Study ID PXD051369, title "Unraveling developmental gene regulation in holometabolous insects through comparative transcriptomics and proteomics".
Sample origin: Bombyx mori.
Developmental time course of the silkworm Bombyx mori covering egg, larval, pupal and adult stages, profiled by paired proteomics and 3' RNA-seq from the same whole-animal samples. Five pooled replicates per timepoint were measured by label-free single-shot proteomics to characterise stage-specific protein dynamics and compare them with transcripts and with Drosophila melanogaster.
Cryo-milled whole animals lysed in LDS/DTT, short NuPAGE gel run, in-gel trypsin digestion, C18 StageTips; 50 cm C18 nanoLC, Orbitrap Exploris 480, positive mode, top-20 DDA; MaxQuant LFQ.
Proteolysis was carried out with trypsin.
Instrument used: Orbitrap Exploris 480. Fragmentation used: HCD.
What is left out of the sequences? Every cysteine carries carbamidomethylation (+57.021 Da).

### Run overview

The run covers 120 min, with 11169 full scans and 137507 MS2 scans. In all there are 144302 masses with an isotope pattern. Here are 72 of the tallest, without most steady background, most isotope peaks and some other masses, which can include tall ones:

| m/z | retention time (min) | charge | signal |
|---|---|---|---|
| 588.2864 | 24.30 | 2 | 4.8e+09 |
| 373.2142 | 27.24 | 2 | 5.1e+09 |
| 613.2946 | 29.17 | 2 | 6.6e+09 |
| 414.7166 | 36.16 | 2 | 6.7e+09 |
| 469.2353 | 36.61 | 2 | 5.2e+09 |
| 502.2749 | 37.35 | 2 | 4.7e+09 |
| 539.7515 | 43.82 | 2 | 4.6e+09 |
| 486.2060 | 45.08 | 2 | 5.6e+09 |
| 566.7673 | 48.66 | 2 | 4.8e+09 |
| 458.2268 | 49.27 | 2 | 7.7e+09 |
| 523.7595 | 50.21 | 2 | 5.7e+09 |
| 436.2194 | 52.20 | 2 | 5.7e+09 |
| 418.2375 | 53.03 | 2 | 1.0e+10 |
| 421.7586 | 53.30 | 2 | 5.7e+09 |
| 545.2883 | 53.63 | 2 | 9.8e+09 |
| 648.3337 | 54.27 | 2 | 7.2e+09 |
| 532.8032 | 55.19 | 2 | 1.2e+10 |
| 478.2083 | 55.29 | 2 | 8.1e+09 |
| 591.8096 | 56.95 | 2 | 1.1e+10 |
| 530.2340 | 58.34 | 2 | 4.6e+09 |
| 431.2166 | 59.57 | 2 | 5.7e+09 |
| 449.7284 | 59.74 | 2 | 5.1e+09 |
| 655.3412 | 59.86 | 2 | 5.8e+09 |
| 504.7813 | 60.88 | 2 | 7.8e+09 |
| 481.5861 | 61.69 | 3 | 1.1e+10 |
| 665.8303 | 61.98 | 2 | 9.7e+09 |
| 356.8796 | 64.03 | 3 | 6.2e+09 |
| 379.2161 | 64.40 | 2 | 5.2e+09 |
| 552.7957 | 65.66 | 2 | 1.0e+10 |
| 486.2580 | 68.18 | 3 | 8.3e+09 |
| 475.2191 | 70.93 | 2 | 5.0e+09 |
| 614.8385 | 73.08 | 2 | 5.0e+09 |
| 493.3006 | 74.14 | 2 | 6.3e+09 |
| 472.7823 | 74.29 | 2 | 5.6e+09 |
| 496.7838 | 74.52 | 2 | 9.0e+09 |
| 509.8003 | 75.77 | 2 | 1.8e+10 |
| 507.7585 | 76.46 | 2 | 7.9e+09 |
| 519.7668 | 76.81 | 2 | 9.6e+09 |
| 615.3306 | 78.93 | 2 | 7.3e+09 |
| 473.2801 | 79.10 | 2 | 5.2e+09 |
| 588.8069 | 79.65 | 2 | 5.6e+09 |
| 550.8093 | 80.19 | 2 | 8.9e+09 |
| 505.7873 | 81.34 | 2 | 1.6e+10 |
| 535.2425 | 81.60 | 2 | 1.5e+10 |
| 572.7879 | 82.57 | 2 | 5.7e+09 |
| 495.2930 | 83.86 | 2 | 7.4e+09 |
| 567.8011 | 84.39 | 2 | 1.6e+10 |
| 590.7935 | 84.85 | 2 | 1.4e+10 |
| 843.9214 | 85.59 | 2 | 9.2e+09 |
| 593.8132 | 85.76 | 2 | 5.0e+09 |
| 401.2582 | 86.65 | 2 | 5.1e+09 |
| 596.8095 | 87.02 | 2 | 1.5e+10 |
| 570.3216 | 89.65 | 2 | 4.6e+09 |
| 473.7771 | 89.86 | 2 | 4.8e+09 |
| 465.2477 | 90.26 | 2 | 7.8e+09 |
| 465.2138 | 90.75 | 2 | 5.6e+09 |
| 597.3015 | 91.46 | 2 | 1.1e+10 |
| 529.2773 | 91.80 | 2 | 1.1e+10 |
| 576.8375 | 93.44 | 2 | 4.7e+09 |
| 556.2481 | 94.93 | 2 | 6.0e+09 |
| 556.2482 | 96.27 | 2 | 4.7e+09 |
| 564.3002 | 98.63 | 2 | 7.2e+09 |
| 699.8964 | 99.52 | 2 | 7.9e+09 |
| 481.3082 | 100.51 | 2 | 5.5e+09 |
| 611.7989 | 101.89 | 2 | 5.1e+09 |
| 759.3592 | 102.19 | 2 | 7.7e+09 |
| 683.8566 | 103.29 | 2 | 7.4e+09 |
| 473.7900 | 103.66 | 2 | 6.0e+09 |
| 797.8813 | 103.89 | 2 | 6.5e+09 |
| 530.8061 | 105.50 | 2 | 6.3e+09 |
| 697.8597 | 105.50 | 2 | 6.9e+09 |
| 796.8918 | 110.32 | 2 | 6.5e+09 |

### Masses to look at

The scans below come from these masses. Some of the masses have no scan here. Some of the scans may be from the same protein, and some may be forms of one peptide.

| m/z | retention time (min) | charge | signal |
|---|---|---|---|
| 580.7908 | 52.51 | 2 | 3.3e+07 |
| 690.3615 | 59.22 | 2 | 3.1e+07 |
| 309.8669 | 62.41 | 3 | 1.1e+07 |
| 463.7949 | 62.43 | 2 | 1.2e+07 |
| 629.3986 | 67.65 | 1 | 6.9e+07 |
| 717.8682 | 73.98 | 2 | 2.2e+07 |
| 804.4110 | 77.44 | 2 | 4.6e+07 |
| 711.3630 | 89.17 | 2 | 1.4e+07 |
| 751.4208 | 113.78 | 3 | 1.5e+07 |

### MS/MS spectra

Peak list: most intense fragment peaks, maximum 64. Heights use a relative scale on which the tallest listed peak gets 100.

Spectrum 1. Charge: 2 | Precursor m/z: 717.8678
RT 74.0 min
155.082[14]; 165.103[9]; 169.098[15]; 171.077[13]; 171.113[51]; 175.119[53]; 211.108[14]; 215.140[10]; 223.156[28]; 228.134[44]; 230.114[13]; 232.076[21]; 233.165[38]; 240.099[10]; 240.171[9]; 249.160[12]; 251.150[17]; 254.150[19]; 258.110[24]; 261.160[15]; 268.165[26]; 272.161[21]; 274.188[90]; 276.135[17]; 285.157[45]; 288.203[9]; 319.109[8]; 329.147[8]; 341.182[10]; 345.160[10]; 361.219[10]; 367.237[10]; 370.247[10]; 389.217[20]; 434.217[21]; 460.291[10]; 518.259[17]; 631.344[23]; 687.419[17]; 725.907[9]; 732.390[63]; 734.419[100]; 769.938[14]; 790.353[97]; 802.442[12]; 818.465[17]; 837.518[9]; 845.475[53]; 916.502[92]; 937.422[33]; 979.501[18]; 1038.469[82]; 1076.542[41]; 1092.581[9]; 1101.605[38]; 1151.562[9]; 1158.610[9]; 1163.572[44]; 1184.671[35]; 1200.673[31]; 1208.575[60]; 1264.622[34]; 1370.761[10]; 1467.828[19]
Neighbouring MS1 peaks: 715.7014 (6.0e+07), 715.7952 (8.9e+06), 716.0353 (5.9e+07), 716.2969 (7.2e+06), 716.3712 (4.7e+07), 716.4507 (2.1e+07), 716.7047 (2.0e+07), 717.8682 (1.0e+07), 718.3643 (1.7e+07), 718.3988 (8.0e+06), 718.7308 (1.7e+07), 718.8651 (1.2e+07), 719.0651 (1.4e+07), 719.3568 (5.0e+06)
Assigned peaks: 175.119 y1 +R, 274.188 y2 +V, 389.217 y3 +D, 518.259 y4 +E, 631.344 y5 +L, 732.390 y6 +T, 845.475 y7 +L, 1076.542 y9 +CA, 1163.572 y10 +S, 1264.622 y11 +T, 171.113 b2 +AV, 272.161 b3 +T, 254.150 b3-H2O, 341.182 b4-H2O, 319.109 int SCA, 345.160 int CAL
Proposed sequence: AVTSCALTLEDVR
Confidence in the match: 99%
Competing matches: none
From: Short-chain specific acyl-CoA dehydrogenase, mitochondrial (A0A8R1WP78)

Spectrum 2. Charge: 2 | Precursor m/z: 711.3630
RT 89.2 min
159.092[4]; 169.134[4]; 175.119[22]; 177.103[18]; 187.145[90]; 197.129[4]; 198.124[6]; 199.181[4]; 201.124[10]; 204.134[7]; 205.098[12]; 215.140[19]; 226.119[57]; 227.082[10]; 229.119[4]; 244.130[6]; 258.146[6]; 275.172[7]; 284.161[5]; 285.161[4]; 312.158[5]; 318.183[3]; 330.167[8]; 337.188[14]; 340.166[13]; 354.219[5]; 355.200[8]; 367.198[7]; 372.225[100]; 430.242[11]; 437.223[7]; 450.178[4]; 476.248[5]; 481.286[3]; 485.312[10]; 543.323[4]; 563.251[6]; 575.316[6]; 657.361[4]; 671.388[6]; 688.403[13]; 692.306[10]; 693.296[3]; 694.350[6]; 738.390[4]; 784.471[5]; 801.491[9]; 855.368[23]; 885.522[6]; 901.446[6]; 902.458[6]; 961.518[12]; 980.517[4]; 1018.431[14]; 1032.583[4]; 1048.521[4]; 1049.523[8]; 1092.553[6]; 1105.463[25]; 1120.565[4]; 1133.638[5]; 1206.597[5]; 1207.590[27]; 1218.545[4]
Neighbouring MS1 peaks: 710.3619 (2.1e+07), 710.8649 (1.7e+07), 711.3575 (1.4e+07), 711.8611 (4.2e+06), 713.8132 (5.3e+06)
Assigned peaks: 175.119 y1 +R, 476.248 y4 +ETA, 575.316 y5 +V, 688.403 y6 +L, 801.491 y7 +I, 961.518 y8 +C, 1092.553 y9 +M, 1207.590 y10 +D, 215.140 b2 +LT, 330.167 b3 +D, 197.129 b2-H2O, 312.158 b3-H2O, 187.145 a2
Proposed sequence: LTDMCILVETAR
Confidence in the match: 99%
Competing matches: none
From: Short-chain specific acyl-CoA dehydrogenase, mitochondrial (A0A8R1WP78)

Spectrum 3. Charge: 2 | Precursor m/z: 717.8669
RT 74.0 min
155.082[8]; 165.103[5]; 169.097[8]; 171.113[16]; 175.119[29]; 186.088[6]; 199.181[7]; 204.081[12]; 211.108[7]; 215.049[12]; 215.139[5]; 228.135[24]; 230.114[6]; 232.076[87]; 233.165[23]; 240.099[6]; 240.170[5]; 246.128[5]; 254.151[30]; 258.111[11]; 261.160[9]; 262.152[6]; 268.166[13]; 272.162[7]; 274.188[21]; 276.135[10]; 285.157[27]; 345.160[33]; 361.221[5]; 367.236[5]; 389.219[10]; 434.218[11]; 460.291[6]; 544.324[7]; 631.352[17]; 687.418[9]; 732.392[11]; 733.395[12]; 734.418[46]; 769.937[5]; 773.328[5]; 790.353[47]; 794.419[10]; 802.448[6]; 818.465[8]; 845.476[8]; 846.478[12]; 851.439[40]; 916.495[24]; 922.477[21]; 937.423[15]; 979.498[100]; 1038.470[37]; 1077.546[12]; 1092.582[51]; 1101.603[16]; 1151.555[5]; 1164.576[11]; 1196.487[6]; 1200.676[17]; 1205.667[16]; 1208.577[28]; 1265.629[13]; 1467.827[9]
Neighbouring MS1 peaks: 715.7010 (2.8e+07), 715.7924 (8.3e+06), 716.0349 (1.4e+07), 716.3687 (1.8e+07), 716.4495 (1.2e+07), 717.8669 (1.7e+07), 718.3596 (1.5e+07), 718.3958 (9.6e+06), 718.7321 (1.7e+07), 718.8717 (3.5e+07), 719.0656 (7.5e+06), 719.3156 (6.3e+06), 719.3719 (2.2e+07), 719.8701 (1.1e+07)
The same precursor as scan 1 and at about the same time. Shared peaks include scan 1's b2, b3, y1, y2, y3, y6 and y7.
Assigned peaks: 175.119 y1 +R, 274.188 y2 +V, 389.219 y3 +D, 732.392 y6 +TLE, 845.476 y7 +L, 171.113 b2 +AV, 272.162 b3 +T, 254.151 b3-H2O
Proposed sequence: AVTSCALTLEDVR
Confidence in the match: 99%
Competing matches: none
From: Short-chain specific acyl-CoA dehydrogenase, mitochondrial (A0A8R1WP78)

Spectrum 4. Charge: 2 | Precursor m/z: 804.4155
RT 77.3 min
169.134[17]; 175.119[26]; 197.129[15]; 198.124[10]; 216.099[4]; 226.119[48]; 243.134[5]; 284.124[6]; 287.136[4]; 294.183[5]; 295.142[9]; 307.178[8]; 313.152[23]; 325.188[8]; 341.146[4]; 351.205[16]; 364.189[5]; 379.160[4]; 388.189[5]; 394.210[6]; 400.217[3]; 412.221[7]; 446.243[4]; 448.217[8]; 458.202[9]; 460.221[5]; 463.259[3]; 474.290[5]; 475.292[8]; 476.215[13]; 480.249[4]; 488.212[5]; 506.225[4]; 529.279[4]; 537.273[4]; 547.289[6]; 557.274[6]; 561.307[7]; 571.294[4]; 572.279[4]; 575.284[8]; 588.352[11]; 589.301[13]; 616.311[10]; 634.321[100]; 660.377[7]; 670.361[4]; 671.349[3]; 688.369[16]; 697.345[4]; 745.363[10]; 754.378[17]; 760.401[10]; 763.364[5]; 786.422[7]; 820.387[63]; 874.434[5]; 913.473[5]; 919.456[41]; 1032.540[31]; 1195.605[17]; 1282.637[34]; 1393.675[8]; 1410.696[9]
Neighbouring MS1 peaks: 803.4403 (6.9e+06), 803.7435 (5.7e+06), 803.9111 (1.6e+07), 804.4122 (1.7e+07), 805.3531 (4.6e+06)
Assigned peaks: 294.183 y2 +FK, 351.205 y3 +G, 480.249 y4 +E, 537.273 y5 +G, 634.321 y6 +P, 763.364 y7 +E, 820.387 y8 +G, 919.456 y9 +V, 1032.540 y10 +L, 1195.605 y11 +Y, 1282.637 y12 +S, 1410.696 y13 +Q, 754.378 y14^2+ +P, 197.129 b2 +VP, 325.188 b3 +Q, 412.221 b4 +S, 575.284 b5 +Y, 688.369 b6 +L, 616.311 y6-H2O, 589.301 y11-H2O^2+, 1393.675 y13-NH3, 697.345 y13-NH3^2+, 307.178 b3-H2O, 394.210 b4-H2O, 557.274 b5-H2O, 670.361 b6-H2O, 671.349 b6-NH3, 169.134 a2, 547.289 a5, 660.377 a6, 198.124 int PQ-CO, 216.099 int QS, 226.119 int PQ, 284.124 int GEP, 295.142 int PQS-H2O, 313.152 int PQS, 341.146 int GEPG, 364.189 int SYL, 379.160 int QSY, 463.259 int SYLV, 476.215 int PQSY
Proposed sequence: VPQSYLVGEPGEGFK selected as M+1
Confidence in the match: 99%
Competing matches: none
From: Short-chain specific acyl-CoA dehydrogenase, mitochondrial (A0A8R1WP78)

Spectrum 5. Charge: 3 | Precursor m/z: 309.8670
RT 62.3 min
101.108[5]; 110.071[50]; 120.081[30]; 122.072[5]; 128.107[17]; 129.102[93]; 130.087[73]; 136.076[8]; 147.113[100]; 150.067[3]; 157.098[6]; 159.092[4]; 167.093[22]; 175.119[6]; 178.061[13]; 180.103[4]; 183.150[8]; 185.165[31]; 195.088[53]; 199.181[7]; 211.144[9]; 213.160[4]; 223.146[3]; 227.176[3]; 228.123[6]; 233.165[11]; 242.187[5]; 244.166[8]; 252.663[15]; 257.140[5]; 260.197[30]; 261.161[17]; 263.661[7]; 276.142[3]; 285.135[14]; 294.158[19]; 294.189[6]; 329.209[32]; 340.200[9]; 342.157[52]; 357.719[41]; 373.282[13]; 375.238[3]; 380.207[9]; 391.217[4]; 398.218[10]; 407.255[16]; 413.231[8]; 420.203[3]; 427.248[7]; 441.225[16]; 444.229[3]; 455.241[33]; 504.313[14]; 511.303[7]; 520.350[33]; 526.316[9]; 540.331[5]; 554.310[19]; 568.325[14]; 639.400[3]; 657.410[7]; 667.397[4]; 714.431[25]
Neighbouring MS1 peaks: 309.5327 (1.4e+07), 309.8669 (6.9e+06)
Assigned peaks: 147.113 y1 +K, 260.197 y2 +L, 373.282 y3 +L, 520.350 y4 +F, 657.410 y5 +H, 329.209 y5^2+, 714.431 y6 +G, 357.719 y6^2+, 407.255 y7^2+ +V, 213.160 b2 +LV, 554.310 b5 +GHF, 667.397 b6 +L, 129.102 y1-H2O, 130.087 y1-NH3, 185.165 a2, 242.187 a3, 526.316 a5, 639.400 a6, 157.098 int VG, 167.093 int GH-CO, 195.088 int GH, 199.181 int LL-CO, 227.176 int LL, 233.165 int FL-CO, 257.140 int HF-CO, 261.161 int FL, 285.135 int HF, 294.158 int VGH, 342.157 int GHF, 398.218 int HFL, 441.225 int VGHF, 455.241 int GHFL, 511.303 int HFLL, 101.108 imm K, 110.071 imm H, 120.081 imm F
Proposed sequence: LVGHFLLK selected as M+1
Confidence in the match: 99%
Competing matches: none
From: Short-chain specific acyl-CoA dehydrogenase, mitochondrial (A0A8R1WP78)

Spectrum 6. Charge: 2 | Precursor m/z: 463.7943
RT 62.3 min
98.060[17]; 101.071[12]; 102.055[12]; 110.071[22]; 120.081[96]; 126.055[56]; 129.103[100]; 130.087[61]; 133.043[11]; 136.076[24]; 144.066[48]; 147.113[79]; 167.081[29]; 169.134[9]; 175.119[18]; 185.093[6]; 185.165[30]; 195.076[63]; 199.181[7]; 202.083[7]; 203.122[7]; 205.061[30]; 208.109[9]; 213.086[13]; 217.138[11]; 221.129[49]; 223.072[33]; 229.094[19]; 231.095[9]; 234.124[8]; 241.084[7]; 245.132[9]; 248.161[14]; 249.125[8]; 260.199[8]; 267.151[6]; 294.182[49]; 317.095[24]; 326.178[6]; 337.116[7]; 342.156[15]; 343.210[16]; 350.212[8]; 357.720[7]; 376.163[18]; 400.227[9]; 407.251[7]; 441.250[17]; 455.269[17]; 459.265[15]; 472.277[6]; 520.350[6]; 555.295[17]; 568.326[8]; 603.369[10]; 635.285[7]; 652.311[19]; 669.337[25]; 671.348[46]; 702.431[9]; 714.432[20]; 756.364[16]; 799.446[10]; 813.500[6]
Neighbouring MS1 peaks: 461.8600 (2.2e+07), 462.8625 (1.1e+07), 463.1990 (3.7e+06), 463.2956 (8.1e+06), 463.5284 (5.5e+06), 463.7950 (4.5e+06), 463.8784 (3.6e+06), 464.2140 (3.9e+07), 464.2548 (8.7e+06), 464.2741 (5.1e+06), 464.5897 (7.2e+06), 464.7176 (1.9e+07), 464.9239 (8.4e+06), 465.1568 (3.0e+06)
Assigned peaks: 147.113 y1 +K, 260.199 y2 +L, 520.350 y4 +FL, 714.432 y6 +GH, 357.720 y6^2+, 813.500 y7 +V, 407.251 y7^2+, 129.103 y1-H2O, 130.087 y1-NH3, 185.165 a2, 342.156 int GHF, 110.071 imm H, 120.081 imm F
Proposed sequence: LVGHFLLK
Confidence in the match: 99%
Competing matches: none
From: Short-chain specific acyl-CoA dehydrogenase, mitochondrial (A0A8R1WP78)

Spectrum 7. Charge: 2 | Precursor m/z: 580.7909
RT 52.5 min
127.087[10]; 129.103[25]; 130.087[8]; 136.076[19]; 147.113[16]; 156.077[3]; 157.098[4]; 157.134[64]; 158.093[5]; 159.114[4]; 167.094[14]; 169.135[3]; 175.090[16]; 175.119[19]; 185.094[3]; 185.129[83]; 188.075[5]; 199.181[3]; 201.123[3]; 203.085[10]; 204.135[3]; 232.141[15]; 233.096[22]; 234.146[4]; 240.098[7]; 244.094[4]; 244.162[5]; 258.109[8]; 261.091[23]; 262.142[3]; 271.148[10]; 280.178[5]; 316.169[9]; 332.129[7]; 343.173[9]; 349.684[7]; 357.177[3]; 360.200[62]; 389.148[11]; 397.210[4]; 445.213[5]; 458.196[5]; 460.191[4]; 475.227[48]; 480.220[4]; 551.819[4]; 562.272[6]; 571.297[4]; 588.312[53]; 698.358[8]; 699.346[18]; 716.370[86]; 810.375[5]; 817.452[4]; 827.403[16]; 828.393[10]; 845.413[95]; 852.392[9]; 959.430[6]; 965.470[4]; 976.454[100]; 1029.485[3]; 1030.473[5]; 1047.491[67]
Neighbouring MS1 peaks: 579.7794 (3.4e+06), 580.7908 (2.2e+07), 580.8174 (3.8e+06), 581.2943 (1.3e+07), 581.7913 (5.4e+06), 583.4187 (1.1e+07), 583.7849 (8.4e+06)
Assigned peaks: 175.119 y1 +R, 232.141 y2 +G, 360.200 y3 +Q, 475.227 y4 +D, 588.312 y5 +L, 716.370 y6 +Q, 845.413 y7 +E, 976.454 y8 +M, 1047.491 y9 +A, 185.129 b2 +IA, 316.169 b3 +M, 445.213 b4 +E, 158.093 y1-NH3, 343.173 y3-NH3, 458.196 y4-NH3, 698.358 y6-H2O, 699.346 y6-NH3, 349.684 y6-H2O^2+, 827.403 y7-H2O, 828.393 y7-NH3, 959.430 y8-NH3, 480.220 y8-NH3^2+, 1029.485 y9-H2O, 1030.473 y9-NH3, 157.134 a2, 175.090 int AM-CO, 203.085 int AM, 233.096 int ME-CO, 240.098 int EQ-H2O, 244.094 int DQ, 258.109 int EQ, 261.091 int ME, 332.129 int AME, 357.177 int QLD, 389.148 int MEQ, 460.191 int AMEQ
Proposed sequence: IAMEQLDQGR
Confidence in the match: 99%
Competing matches: none
From: Short-chain specific acyl-CoA dehydrogenase, mitochondrial (A0A8R1WP78)

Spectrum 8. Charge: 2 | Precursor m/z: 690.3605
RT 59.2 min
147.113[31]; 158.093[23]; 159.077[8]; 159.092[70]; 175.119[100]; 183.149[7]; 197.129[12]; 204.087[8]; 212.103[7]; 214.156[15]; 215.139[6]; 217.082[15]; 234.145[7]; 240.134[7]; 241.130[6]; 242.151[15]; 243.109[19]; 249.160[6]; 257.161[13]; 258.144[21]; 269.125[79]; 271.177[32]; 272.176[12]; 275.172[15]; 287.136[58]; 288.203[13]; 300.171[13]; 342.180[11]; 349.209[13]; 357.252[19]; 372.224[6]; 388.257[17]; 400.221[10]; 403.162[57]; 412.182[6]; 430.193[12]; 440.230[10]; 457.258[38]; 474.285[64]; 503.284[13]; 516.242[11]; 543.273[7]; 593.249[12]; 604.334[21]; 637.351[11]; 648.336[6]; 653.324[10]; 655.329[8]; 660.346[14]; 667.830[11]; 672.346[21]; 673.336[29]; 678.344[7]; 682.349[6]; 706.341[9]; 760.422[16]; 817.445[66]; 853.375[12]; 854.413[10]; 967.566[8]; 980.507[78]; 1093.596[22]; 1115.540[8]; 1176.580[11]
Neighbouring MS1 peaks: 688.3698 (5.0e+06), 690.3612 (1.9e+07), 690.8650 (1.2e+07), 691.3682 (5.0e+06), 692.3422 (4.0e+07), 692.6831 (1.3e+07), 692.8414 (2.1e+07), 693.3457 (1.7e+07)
Assigned peaks: 147.113 y1 +K, 275.172 y2 +Q, 388.257 y3 +I, 503.284 y4 +D, 604.334 y5 +T, 760.422 y7 +GV, 817.445 y8 +G, 980.507 y9 +Y, 1093.596 y10 +I, 159.077 b2 +GT, 287.136 b3 +Q, 400.221 b4 +I, 257.161 y2-H2O, 258.144 y2-NH3, 269.125 b3-H2O, 372.224 a4
Proposed sequence: GTQIYGGVTDIQK
Confidence in the match: 99%
Competing matches: none
From: Short-chain specific acyl-CoA dehydrogenase, mitochondrial (A0A8R1WP78)

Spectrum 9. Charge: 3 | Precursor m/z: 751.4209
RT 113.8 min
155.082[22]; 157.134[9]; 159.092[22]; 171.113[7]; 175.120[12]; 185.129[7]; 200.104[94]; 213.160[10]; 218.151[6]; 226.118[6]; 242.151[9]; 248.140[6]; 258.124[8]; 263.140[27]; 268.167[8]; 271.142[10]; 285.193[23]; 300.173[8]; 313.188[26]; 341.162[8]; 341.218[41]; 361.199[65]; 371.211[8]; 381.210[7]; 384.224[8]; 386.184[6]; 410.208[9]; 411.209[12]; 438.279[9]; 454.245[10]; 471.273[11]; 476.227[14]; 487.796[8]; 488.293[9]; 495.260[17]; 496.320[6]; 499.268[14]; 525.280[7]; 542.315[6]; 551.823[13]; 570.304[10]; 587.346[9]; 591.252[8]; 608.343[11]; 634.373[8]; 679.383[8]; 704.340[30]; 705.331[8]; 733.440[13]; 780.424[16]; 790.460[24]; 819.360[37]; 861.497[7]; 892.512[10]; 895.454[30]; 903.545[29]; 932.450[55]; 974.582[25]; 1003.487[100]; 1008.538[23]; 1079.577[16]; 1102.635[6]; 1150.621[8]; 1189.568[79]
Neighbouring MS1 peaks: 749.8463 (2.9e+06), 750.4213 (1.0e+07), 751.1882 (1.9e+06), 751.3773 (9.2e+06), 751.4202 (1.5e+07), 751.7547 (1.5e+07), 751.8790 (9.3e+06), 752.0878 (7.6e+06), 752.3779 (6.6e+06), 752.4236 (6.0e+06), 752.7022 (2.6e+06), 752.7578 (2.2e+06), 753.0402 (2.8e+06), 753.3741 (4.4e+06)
Assigned peaks: 218.151 y2 +AK, 381.210 y3 +Y, 495.260 y4 +N, 608.343 y5 +I, 679.383 y6 +A, 780.424 y7 +T, 895.454 y8 +D, 1008.538 y9 +L, 1079.577 y10 +A, 1150.621 y11 +A, 171.113 b2 +IG, 634.373 b7, 733.440 b8 +V, 790.460 b9 +G, 903.545 b10 +I, 974.582 b11 +A, 487.796 b11^2+, 1102.635 b12 +Q, 551.823 b12^2+, 587.346 b13^2+ +A, 242.151 int GIA, 271.142 int AQA, 313.188 int IAQ, 341.218 int AVGI, 384.224 int IAQA
Proposed sequence: IGIAAHAVGIAQAALDTAINYAK
Confidence in the match: 99%
Competing matches: none
From: Short-chain specific acyl-CoA dehydrogenase, mitochondrial (A0A8R1WP78)

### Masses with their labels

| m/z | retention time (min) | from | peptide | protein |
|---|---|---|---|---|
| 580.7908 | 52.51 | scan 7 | IAMEQLDQGR | Short-chain specific acyl-CoA dehydrogenase, mitochondrial (A0A8R1WP78) |
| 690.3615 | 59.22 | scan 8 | GTQIYGGVTDIQK | Short-chain specific acyl-CoA dehydrogenase, mitochondrial (A0A8R1WP78) |
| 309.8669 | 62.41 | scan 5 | LVGHFLLK selected as M+1 | Short-chain specific acyl-CoA dehydrogenase, mitochondrial (A0A8R1WP78) |
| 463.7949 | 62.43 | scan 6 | LVGHFLLK | Short-chain specific acyl-CoA dehydrogenase, mitochondrial (A0A8R1WP78) |
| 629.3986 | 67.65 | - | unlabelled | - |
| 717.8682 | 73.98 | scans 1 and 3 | AVTSCALTLEDVR | Short-chain specific acyl-CoA dehydrogenase, mitochondrial (A0A8R1WP78) |
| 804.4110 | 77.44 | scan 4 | VPQSYLVGEPGEGFK selected as M+1 | Short-chain specific acyl-CoA dehydrogenase, mitochondrial (A0A8R1WP78) |
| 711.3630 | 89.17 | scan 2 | LTDMCILVETAR | Short-chain specific acyl-CoA dehydrogenase, mitochondrial (A0A8R1WP78) |
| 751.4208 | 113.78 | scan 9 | IGIAAHAVGIAQAALDTAINYAK | Short-chain specific acyl-CoA dehydrogenase, mitochondrial (A0A8R1WP78) |

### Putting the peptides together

- Scans 1, 2, 3, 4, 5, 6, 7, 8 and 9: 7 peptides of Short-chain specific acyl-CoA dehydrogenase, mitochondrial (A0A8R1WP78). These scans cover residues 239-299, 318-329, 386-398 and 400-407 of its 412 residues.